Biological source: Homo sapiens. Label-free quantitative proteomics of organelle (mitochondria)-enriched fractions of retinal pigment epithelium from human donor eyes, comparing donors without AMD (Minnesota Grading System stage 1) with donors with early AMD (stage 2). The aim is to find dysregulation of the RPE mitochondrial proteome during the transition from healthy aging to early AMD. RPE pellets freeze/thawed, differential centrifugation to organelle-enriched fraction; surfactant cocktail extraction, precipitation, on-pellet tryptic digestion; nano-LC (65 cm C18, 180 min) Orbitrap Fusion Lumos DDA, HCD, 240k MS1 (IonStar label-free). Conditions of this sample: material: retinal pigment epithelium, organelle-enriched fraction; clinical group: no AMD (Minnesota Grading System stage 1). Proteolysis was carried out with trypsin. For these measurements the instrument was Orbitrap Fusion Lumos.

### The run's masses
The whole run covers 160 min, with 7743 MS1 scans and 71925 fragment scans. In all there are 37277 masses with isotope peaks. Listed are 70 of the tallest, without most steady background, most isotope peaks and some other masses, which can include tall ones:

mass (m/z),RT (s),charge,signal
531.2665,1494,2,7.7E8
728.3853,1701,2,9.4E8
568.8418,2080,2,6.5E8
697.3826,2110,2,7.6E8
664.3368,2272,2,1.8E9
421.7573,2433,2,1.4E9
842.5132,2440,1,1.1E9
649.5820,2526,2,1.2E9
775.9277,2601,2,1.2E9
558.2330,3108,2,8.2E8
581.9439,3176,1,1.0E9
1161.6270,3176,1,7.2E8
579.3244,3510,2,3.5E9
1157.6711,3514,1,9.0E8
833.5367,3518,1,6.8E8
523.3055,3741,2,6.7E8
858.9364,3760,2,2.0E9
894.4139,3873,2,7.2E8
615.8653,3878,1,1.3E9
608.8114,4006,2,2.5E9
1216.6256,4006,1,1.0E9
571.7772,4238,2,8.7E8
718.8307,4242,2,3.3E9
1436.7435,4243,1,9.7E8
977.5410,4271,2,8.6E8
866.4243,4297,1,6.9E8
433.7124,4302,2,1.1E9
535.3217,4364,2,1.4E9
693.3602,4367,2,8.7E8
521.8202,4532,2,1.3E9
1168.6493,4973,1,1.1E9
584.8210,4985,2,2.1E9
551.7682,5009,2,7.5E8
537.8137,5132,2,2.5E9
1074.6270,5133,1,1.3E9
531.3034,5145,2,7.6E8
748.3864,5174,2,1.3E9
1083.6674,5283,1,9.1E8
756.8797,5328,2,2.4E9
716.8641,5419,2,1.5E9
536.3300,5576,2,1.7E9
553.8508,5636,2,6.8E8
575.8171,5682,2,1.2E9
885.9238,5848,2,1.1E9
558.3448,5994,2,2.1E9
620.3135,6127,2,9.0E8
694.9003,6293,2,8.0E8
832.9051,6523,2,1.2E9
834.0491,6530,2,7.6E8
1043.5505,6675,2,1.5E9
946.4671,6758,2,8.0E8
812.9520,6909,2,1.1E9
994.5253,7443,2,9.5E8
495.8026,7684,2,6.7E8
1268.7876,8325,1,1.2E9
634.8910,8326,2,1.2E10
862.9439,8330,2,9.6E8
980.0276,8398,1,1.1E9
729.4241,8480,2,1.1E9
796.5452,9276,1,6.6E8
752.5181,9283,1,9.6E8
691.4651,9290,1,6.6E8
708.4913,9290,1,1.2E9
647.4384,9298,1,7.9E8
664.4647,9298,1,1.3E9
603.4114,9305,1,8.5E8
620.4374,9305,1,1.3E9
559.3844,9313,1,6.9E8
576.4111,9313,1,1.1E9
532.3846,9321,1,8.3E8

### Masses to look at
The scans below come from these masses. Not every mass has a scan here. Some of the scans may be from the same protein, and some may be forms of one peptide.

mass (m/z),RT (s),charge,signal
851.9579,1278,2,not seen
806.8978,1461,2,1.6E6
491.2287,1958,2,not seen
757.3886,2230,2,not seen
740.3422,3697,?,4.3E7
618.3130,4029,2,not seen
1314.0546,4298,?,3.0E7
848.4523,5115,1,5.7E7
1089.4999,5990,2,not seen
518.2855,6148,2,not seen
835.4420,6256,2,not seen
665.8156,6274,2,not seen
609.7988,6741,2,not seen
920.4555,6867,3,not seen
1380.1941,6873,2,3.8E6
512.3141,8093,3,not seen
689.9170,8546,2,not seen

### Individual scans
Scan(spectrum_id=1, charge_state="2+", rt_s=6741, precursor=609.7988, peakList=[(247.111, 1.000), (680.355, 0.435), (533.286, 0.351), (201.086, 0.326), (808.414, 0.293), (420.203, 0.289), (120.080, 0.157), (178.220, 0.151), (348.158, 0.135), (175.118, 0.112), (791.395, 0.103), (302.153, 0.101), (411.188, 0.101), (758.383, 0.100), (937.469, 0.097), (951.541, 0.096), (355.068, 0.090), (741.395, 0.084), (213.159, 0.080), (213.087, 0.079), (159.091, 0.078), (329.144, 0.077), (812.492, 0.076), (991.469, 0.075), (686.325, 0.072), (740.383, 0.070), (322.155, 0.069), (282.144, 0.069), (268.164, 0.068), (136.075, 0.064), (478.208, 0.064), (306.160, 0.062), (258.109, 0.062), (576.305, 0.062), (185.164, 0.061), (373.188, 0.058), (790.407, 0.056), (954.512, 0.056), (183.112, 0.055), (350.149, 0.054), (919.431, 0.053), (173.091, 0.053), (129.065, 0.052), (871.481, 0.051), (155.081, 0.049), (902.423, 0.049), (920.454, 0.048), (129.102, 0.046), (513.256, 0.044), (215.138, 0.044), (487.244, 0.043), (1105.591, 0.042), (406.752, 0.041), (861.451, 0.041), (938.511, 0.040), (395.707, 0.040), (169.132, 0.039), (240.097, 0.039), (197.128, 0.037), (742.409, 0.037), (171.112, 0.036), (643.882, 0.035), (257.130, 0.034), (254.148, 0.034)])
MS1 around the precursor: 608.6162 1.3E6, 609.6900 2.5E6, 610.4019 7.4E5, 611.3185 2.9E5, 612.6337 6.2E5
Peptide call: (-17.03)-QVAEQFLNMR 0.99
Peak labels: y_1 at 175.118 | y_2 at 306.160 | y_3 at 420.203 | y_4 at 533.286 | y_5 at 680.355 | y_6 at 808.414 | b_3 at 282.144 | b_4 at 411.188 | y_6-NH3 at 791.395 | y_8-NH3 at 991.469 | a_2 at 183.112 | a_3 at 254.148 | internal-AEQ at 329.144 | F immonium at 120.080

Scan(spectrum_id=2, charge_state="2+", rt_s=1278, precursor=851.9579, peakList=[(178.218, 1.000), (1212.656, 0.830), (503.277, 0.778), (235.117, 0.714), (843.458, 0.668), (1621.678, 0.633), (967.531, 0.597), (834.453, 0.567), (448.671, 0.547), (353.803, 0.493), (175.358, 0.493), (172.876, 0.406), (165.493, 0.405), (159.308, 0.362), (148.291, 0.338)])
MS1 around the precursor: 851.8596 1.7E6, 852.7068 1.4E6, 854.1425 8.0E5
Peptide call: HPQKPAPHAVHPTGTK 0.60
Peak labels: y_5 at 503.277 | y_12 at 1212.656 | b_2 at 235.117 | precursor-NH3++ at 843.458

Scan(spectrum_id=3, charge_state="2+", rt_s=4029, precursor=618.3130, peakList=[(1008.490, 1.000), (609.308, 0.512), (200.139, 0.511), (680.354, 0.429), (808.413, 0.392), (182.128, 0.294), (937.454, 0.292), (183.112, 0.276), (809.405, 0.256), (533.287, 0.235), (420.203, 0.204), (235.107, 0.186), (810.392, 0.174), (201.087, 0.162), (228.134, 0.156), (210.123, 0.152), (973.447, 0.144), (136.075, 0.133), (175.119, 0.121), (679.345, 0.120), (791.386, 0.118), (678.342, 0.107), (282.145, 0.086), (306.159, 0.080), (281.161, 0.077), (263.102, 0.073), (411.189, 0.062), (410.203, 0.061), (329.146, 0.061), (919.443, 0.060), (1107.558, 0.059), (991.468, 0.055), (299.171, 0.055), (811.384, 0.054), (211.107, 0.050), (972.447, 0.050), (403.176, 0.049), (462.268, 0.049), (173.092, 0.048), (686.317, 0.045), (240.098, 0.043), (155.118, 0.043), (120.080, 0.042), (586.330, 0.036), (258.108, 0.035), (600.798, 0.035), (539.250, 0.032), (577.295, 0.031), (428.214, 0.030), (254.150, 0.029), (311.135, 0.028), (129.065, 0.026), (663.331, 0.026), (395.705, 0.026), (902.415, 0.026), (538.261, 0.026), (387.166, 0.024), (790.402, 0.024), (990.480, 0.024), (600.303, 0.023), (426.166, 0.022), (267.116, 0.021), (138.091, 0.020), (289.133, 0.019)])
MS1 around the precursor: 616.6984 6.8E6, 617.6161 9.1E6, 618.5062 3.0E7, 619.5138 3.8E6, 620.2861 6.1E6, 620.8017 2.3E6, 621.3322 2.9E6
Relative to scan 1, this peptide measures about 17.03 Da heavier. The peaks in common include scan 1's y_1, y_2, y_3, y_4, y_5 and y_6. Shifted by that mass: that scan's b_3 to 299.171, b_4 to 428.214.
Peptide call: QVAEQFLNMR 0.99
Peak labels: y_1 at 175.119 | y_2 at 306.159 | y_3 at 420.203 | y_4 at 533.287 | y_5 at 680.354 | y_6 at 808.413 | y_7 at 937.454 | y_8 at 1008.490 | y_9 at 1107.558 | b_2 at 228.134 | b_3 at 299.171 | b_4 at 428.214 | y_2-NH3 at 289.133 | y_3-NH3 at 403.176 | y_5-NH3 at 663.331 | y_6-NH3 at 791.386 | y_7-H2O at 919.443 | y_8-H2O at 990.480 | y_8-NH3 at 991.468 | b_2-H2O at 210.123 | b_2-NH3 at 211.107 | b_3-H2O at 281.161 | b_3-NH3 at 282.145 | b_4-H2O at 410.203 | b_4-NH3 at 411.189 | b_5-H2O at 538.261 | b_5-NH3 at 539.250 | b_6-NH3 at 686.317 | a_2 at 200.139 | precursor-H2O++ at 609.308 | internal-AE-CO at 173.092 | internal-AE at 201.087 | internal-EQ-H2O at 240.098 | internal-EQ at 258.108 | internal-AEQ-H2O at 311.135 | internal-AEQ at 329.146 | F immonium at 120.080

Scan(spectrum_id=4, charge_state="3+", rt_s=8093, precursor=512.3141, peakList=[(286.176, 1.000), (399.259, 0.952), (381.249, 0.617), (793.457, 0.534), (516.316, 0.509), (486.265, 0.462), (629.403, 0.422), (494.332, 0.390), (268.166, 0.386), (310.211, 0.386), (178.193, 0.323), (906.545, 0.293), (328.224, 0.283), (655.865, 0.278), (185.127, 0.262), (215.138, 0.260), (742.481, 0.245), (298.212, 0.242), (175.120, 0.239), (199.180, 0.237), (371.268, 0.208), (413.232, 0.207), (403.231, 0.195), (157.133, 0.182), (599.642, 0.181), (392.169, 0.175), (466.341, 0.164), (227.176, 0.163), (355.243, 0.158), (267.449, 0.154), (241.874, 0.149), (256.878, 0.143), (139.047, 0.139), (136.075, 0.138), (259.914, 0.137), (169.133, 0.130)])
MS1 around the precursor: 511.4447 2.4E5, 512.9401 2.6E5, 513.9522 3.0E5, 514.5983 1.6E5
Peptide call: RTEVPPLLLILDR 0.99
Peak labels: y_1 at 175.120 | y_3 at 403.231 | y_4 at 516.316 | y_5 at 629.403 | y_6 at 742.481 | b_4 at 486.265 | b_7 at 793.457 | b_8 at 906.545

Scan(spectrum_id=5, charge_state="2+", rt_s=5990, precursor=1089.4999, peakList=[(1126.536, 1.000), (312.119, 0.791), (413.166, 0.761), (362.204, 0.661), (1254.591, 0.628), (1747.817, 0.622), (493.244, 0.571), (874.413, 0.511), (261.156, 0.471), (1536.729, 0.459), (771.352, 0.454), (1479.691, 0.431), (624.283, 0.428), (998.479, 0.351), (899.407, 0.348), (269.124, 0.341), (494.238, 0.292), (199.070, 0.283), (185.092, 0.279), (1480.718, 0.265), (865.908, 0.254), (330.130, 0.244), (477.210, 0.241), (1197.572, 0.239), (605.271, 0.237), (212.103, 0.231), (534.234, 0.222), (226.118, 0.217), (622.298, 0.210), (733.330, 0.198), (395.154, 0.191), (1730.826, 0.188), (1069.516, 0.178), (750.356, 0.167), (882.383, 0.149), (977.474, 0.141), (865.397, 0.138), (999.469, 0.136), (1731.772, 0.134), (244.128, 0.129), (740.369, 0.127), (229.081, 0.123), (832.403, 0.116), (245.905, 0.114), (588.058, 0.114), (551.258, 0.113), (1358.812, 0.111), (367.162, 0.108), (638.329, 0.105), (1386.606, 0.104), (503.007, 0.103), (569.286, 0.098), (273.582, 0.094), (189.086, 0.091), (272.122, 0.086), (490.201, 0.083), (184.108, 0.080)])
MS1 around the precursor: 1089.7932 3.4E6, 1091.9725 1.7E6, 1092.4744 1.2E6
Peptide call: (+42.01)-ADTTPNGPQGAGAVQFMMTNK 0.99
Peak labels: y_2 at 261.156 | y_3 at 362.204 | y_4 at 493.244 | y_5 at 624.283 | y_6 at 771.352 | y_7 at 899.407 | y_8 at 998.479 | y_9 at 1069.516 | y_10 at 1126.536 | y_11 at 1197.572 | y_12 at 1254.591 | y_14 at 1479.691 | y_15 at 1536.729 | y_17 at 1747.817 | y_17++ at 874.413 | b_2 at 229.081 | b_3 at 330.130 | y_2-NH3 at 244.128 | y_7-NH3 at 882.383 | y_17-NH3++ at 865.908 | b_3-H2O at 312.119 | b_4-H2O at 413.166 | internal-PN-CO at 184.108 | internal-PN at 212.103 | internal-PQ at 226.118 | internal-PNG at 269.124 | internal-PNGPQ at 494.238 | internal-PNGPQG at 551.258

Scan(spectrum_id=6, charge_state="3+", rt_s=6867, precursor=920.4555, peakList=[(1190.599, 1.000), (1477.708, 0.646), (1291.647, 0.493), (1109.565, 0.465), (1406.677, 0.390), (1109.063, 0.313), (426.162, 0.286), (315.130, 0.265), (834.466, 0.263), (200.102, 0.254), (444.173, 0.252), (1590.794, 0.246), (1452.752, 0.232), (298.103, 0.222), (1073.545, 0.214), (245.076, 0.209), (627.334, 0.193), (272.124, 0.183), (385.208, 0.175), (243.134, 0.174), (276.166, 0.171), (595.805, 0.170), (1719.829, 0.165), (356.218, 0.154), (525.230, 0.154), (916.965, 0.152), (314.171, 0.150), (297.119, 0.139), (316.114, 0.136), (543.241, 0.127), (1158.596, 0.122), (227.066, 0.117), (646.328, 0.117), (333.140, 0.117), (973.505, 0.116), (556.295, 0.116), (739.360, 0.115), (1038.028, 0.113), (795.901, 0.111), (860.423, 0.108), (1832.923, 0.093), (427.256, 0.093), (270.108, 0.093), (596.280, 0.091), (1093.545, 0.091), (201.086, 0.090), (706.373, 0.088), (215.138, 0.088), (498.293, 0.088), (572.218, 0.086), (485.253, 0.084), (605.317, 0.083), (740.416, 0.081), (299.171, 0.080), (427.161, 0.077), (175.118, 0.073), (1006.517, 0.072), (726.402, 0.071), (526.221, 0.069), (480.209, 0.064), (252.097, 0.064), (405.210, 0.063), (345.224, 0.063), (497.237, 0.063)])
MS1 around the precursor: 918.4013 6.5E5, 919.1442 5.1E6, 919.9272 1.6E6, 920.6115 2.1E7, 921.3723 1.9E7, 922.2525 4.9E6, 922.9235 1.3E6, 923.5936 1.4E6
Peptide call: EDAQVAAEILEIADTPSGDKTSLETR 0.99
Peak labels: y_1 at 175.118 | y_2 at 276.166 | y_3 at 405.210 | y_6 at 706.373 | y_7 at 834.466 | y_9 at 1006.517 | y_10 at 1093.545 | y_11 at 1190.599 | y_11++ at 595.805 | y_12 at 1291.647 | y_12++ at 646.328 | y_13 at 1406.677 | y_14 at 1477.708 | y_14++ at 739.360 | y_15 at 1590.794 | y_15++ at 795.901 | y_16 at 1719.829 | y_16++ at 860.423 | y_17 at 1832.923 | y_17++ at 916.965 | y_18++ at 973.505 | y_19++ at 1038.028 | y_20++ at 1073.545 | y_21++ at 1109.063 | y_22++ at 1158.596 | b_2 at 245.076 | b_3 at 316.114 | b_4 at 444.173 | b_5 at 543.241 | b_2-H2O at 227.066 | b_3-H2O at 298.103 | b_4-H2O at 426.162 | b_5-H2O at 525.230 | internal-AQ at 200.102 | internal-AE at 201.086 | internal-EI-CO at 215.138 | internal-EI at 243.134 | internal-AAE at 272.124 | internal-AQV at 299.171 | internal-AEI at 314.171 | internal-DAQ at 315.130 | internal-EIL at 356.218 | internal-AAEI at 385.208 | internal-AEIL at 427.256 | y_21++ isotope at 1109.565

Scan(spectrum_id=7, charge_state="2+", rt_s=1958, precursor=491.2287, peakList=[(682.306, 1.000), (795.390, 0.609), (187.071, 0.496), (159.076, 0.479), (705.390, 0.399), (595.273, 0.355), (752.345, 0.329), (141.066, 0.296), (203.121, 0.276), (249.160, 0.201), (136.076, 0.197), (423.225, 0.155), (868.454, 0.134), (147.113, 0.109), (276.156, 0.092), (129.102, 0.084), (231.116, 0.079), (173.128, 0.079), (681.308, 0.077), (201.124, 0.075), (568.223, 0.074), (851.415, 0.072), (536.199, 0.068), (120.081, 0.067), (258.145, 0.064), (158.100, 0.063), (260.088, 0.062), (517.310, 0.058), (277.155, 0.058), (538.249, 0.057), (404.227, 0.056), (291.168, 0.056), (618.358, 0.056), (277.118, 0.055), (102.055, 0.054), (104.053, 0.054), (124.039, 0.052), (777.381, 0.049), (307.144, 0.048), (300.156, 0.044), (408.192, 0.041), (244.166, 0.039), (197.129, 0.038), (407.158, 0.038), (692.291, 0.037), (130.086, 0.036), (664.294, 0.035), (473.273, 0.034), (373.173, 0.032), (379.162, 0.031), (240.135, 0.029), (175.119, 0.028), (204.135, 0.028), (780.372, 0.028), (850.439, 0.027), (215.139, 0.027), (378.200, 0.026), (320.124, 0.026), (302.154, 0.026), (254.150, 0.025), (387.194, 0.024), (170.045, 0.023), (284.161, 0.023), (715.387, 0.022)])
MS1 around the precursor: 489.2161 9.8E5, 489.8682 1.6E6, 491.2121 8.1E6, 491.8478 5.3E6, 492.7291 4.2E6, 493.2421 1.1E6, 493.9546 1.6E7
Peptide call: GELSGDFEK 0.99
Peak labels: y_1 at 147.113 | y_2 at 276.156 | y_3 at 423.225 | y_4 at 538.249 | y_5 at 595.273 | y_6 at 682.306 | y_7 at 795.390 | b_2 at 187.071 | b_3 at 300.156 | y_1-H2O at 129.102 | y_1-NH3 at 130.086 | y_2-H2O at 258.145 | y_6-H2O at 664.294 | y_7-H2O at 777.381 | a_2 at 159.076 | internal-LS-CO at 173.128 | internal-LS at 201.124 | internal-SGD at 260.088 | internal-FE at 277.118 | internal-GDF at 320.124 | internal-LSGD at 373.173 | internal-SGDF at 407.158 | E immonium at 102.055 | F immonium at 120.081

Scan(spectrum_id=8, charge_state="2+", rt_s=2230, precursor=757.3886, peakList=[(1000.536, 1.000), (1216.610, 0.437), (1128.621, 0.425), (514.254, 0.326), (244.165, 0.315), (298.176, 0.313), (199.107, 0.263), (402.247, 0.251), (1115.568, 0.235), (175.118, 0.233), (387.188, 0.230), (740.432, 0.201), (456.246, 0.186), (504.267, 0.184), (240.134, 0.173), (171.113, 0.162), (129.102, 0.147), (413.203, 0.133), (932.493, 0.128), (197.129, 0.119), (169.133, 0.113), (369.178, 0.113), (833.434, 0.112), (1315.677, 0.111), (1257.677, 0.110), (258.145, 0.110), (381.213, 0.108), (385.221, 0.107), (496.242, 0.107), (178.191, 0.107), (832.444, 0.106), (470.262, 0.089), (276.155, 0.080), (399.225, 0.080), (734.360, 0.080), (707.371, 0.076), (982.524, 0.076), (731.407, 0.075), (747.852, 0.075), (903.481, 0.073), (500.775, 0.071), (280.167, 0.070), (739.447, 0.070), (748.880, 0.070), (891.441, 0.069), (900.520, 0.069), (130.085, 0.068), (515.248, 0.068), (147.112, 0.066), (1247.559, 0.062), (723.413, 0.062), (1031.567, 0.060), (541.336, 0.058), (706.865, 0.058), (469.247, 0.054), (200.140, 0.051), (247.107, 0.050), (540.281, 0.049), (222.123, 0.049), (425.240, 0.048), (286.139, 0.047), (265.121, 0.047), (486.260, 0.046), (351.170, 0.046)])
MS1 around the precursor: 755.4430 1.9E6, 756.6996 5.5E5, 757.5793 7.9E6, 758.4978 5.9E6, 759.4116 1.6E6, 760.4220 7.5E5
Peptide call: TPVTDPATGAVK(+100.02)EK 0.90
Peak labels: y_1 at 147.112 | y_2 at 276.155 | y_3 at 504.267 | y_6 at 731.407 | y_7 at 832.444 | y_8 at 903.481 | y_9 at 1000.536 | y_9++ at 500.775 | y_10 at 1115.568 | y_11 at 1216.610 | y_12 at 1315.677 | y_13++ at 706.865 | b_2 at 199.107 | b_3 at 298.176 | b_4 at 399.225 | b_5 at 514.254 | y_1-H2O at 129.102 | y_1-NH3 at 130.085 | y_2-H2O at 258.145 | y_3-H2O at 486.260 | y_9-H2O at 982.524 | b_3-H2O at 280.167 | b_4-H2O at 381.213 | b_5-H2O at 496.242 | a_2 at 171.113 | precursor-NH3++ at 748.880 | internal-PV-CO at 169.133 | internal-PV at 197.129 | internal-PVTD at 413.203 | internal-GAVK(+100.02) at 456.246 | y_13++ isotope at 707.371

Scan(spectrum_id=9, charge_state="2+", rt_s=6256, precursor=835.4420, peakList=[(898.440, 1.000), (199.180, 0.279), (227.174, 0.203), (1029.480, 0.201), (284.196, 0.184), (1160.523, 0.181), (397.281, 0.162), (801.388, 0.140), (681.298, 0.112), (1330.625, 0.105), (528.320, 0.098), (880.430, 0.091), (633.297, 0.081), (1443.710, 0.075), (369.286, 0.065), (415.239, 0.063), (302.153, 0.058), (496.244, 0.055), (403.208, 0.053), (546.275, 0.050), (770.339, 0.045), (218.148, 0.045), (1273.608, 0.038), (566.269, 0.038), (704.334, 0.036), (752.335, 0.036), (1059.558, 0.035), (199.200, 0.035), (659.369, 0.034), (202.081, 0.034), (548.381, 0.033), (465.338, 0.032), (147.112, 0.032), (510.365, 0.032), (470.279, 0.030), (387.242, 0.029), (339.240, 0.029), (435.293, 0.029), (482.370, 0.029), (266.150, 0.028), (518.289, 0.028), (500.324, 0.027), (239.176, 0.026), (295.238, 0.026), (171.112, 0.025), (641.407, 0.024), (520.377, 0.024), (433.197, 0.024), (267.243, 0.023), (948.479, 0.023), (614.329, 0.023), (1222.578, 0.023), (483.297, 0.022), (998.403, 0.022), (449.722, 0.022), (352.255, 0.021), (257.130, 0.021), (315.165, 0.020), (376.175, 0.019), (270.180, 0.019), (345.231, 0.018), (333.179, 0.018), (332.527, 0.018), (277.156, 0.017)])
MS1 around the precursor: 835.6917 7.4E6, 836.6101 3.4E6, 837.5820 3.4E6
Peptide call: LILGLMMPPAHYDAK 0.99
Peak labels: y_1 at 147.112 | y_2 at 218.148 | y_3 at 333.179 | y_4 at 496.244 | y_5 at 633.297 | y_6 at 704.334 | y_7 at 801.388 | y_8 at 898.440 | y_8++ at 449.722 | y_9 at 1029.480 | y_10 at 1160.523 | y_11 at 1273.608 | y_12 at 1330.625 | y_13 at 1443.710 | b_2 at 227.174 | b_4 at 397.281 | b_5 at 510.365 | b_6 at 641.407 | y_3-H2O at 315.165 | y_8-H2O at 880.430 | a_2 at 199.180 | a_4 at 369.286 | a_5 at 482.370 | internal-LG at 171.112 | internal-PPA at 266.150 | internal-ILG at 284.196 | internal-GLM at 302.153 | internal-LMM at 376.175 | internal-PPAH at 403.208 | internal-LGLM at 415.239 | internal-PPAHY at 566.269 | internal-PPAHYD at 681.298

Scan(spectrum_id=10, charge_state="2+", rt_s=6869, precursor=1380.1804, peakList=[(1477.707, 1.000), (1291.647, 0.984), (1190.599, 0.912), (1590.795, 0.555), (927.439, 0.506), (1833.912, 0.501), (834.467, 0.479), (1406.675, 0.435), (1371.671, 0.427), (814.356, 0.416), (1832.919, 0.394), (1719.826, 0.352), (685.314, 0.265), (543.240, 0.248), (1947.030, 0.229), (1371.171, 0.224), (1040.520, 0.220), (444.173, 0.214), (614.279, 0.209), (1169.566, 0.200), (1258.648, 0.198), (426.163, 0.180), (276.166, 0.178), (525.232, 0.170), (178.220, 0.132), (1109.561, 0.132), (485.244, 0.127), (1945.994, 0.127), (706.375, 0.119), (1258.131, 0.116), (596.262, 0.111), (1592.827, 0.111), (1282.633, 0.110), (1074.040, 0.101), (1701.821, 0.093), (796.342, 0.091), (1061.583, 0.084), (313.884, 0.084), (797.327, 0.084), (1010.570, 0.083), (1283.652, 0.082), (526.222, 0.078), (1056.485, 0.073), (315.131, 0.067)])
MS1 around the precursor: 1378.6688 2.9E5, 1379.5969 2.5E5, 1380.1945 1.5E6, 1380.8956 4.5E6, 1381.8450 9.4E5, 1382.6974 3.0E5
The same neutral mass as scan 6, at another charge and at about the same time. Recurring here: scan 6's y_7, y_11, y_12, y_13, y_14, y_15, y_16 and y_17.
Peptide call: EDAQVAAEILEIADTPSGDKTSLETR 0.99
Peak labels: y_2 at 276.166 | y_6 at 706.375 | y_7 at 834.467 | y_11 at 1190.599 | y_12 at 1291.647 | y_13 at 1406.675 | y_14 at 1477.707 | y_15 at 1590.795 | y_16 at 1719.826 | y_17 at 1832.919 | y_18 at 1945.994 | b_4 at 444.173 | b_5 at 543.240 | b_6 at 614.279 | b_7 at 685.314 | b_8 at 814.356 | b_9 at 927.439 | b_10 at 1040.520 | b_11 at 1169.566 | y_16-H2O at 1701.821 | b_4-H2O at 426.163 | b_5-H2O at 525.232 | b_6-H2O at 596.262 | b_8-H2O at 796.342 | b_8-NH3 at 797.327 | precursor-H2O++ at 1371.171 | precursor-NH3++ at 1371.671 | internal-DAQ at 315.131 | y_17 isotope at 1833.912

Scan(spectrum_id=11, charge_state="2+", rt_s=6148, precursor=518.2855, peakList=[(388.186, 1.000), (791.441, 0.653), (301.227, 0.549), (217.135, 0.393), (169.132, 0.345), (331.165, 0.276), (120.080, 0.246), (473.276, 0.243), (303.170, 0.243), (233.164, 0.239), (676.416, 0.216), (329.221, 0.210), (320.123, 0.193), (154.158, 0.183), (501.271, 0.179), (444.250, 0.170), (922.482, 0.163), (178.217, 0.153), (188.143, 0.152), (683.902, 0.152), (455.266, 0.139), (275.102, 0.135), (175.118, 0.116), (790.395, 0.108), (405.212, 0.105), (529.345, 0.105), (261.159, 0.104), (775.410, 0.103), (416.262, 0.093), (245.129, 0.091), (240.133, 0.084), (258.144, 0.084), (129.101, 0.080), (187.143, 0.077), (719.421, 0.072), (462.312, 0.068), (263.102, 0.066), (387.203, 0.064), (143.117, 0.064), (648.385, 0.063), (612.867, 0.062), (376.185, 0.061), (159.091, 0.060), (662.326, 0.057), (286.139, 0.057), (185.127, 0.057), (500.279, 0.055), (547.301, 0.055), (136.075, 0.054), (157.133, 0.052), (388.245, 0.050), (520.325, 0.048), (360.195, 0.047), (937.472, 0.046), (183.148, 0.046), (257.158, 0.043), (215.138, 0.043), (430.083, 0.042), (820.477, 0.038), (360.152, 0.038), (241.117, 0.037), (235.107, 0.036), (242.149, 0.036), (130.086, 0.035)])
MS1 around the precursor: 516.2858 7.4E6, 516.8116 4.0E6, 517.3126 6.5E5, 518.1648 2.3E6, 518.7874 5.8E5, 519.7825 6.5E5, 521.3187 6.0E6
Peptide call: LMDFLLQR 0.99
Peak labels: y_1 at 175.118 | y_3 at 416.262 | y_4 at 529.345 | y_5 at 676.416 | y_6 at 791.441 | y_7 at 922.482 | b_2 at 245.129 | a_2 at 217.135 | internal-DFL at 376.185 | F immonium at 120.080

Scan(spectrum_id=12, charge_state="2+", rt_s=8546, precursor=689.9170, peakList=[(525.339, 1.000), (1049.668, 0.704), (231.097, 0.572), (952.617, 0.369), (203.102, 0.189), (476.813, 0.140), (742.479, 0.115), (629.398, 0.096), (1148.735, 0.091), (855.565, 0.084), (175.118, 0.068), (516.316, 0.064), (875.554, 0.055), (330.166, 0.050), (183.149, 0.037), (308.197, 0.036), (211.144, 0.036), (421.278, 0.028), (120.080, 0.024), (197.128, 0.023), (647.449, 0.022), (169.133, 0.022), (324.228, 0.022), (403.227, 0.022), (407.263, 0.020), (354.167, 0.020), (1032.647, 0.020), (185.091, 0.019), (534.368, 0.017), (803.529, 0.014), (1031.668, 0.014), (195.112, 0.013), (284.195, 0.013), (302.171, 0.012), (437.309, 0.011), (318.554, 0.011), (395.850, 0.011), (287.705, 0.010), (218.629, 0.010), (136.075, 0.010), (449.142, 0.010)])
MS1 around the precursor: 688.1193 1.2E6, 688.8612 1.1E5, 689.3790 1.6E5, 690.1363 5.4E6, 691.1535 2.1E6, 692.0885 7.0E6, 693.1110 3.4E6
Against scan 4, this peptide measures about 156.10 Da lighter. Shared peaks include scan 4's y_1, y_3, y_4, y_5 and y_6. Moved by the same mass: that scan's b_4 to 330.166 (b_3 here).
Peptide call: TEVPPLLLILDR 0.99
Peak labels: y_1 at 175.118 | y_3 at 403.227 | y_4 at 516.316 | y_5 at 629.398 | y_6 at 742.479 | y_7 at 855.565 | y_8 at 952.617 | y_8++ at 476.813 | y_9 at 1049.668 | y_9++ at 525.339 | y_10 at 1148.735 | b_2 at 231.097 | b_3 at 330.166 | y_9-H2O at 1031.668 | y_9-NH3 at 1032.647 | a_2 at 203.102 | a_3 at 302.171 | internal-VP-CO at 169.133 | internal-PL-CO at 183.149 | internal-PP at 195.112 | internal-VP at 197.128 | internal-PL at 211.144 | internal-PPL at 308.197 | internal-PLL at 324.228 | internal-VPPL at 407.263 | internal-PPLL at 421.278 | internal-PLLL at 437.309 | internal-PPLLL at 534.368 | internal-PPLLLI at 647.449

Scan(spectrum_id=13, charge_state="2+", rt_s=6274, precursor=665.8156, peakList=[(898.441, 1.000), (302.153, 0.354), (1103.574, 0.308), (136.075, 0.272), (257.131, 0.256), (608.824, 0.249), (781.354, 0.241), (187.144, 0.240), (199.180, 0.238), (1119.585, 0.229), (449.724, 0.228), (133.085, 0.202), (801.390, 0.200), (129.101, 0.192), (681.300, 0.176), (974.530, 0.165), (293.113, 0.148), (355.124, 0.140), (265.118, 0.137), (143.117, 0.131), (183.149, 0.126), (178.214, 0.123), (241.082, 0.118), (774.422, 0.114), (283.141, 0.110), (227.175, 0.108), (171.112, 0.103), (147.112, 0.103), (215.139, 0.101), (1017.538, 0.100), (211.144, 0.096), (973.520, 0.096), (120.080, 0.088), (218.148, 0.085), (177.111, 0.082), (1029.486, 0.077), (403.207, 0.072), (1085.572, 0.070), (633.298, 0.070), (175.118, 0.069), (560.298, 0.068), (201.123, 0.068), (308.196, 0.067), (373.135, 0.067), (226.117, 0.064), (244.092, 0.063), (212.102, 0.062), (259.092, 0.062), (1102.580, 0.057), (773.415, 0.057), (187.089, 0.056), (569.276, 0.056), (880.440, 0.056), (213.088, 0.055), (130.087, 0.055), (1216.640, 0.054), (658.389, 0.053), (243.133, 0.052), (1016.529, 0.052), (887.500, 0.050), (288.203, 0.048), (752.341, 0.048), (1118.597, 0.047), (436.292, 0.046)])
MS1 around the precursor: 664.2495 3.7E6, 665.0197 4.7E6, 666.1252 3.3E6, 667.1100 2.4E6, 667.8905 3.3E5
Against scan 9, this peptide measures about 339.25 Da lighter. Recurring here: that scan's y_1, y_2, y_5, y_7, y_8, y_8++ and y_9. Shifted by that mass: that scan's b_5 to 171.112 (b_2 here), b_6 to 302.153 (b_3 here).
Peptide call: GLMMPPAHYDAK 0.99
Peak labels: y_1 at 147.112 | y_2 at 218.148 | y_5 at 633.298 | y_7 at 801.390 | y_8 at 898.441 | y_8++ at 449.724 | y_9 at 1029.486 | b_2 at 171.112 | b_3 at 302.153 | y_1-H2O at 129.101 | y_1-NH3 at 130.087 | y_2-NH3 at 201.123 | y_8-H2O at 880.440 | a_2 at 143.117 | internal-PPAH at 403.207 | internal-PPAHYD at 681.300 | Y immonium at 136.075

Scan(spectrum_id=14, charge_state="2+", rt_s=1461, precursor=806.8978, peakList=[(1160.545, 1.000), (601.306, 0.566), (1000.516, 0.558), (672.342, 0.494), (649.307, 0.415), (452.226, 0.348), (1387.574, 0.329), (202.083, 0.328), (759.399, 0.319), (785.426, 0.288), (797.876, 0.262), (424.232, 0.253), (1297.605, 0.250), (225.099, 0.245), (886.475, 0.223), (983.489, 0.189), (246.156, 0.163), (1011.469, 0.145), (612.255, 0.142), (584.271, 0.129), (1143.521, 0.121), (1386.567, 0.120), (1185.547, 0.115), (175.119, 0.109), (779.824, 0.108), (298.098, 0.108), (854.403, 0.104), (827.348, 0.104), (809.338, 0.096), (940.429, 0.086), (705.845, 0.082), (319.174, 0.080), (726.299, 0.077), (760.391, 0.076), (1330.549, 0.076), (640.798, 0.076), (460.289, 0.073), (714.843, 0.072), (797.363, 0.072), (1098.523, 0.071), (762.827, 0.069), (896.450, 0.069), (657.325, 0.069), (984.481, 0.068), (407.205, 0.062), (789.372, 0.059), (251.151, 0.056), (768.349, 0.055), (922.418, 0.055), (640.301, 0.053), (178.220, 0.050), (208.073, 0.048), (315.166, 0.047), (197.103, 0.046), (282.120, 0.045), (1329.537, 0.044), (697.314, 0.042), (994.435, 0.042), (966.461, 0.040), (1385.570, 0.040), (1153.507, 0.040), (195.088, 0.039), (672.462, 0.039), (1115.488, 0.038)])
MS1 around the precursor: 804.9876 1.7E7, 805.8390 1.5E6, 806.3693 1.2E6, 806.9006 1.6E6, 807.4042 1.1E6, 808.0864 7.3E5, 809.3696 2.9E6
Peptide call: ALDKSDSHPSDALTR 0.99
Peak labels: y_1 at 175.119 | y_4 at 460.289 | y_7 at 759.399 | y_8 at 896.450 | y_9 at 983.489 | y_10 at 1098.523 | y_11 at 1185.547 | y_12++ at 657.325 | y_13++ at 714.843 | b_8 at 854.403 | b_11 at 1153.507 | y_9-NH3 at 966.461 | y_11-H2O++ at 584.271 | y_13-H2O++ at 705.845

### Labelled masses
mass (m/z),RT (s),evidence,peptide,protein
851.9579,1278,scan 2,HPQKPAPHAVHPTGTK (uncertain),"SLC66A2, if the peptide is right"
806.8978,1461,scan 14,ALDKSDSHPSDALTR,ACADVL
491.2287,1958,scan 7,GELSGDFEK,ANXA6
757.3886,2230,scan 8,TPVTDPATGAVK(+100.02)EK,ACADVL
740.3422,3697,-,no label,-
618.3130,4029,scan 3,QVAEQFLNMR,UQCRC2
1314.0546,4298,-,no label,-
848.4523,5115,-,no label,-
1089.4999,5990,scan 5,(+42.01)-ADTTPNGPQGAGAVQFMMTNK,TMEM33
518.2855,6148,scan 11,LMDFLLQR,RMC1
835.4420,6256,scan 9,LILGLMMPPAHYDAK,ANXA6
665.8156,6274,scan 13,GLMMPPAHYDAK,ANXA6
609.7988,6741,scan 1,(-17.03)-QVAEQFLNMR,UQCRC2
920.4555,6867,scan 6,EDAQVAAEILEIADTPSGDKTSLETR,ANXA6
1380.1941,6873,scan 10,EDAQVAAEILEIADTPSGDKTSLETR,ANXA6
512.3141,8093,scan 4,RTEVPPLLLILDR,VPS45
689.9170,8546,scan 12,TEVPPLLLILDR,VPS45

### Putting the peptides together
- Scans 4 and 12: 2 peptides of Vacuolar protein sorting-associated protein 45 (VPS45, Q9NRW7). These scans cover residues 206-218 of its 570 residues.
- Scans 6, 7, 9, 10 and 13: 4 peptides of Annexin A6 (ANXA6, P08133). These scans cover residues 232-240, 428-442 and 521-546 of its 673 residues.
- Scans 8 and 14: 2 peptides of Very long-chain specific acyl-CoA dehydrogenase, mitochondrial (ACADVL, P49748). These scans cover residues 48-62 and 265-278 of its 655 residues.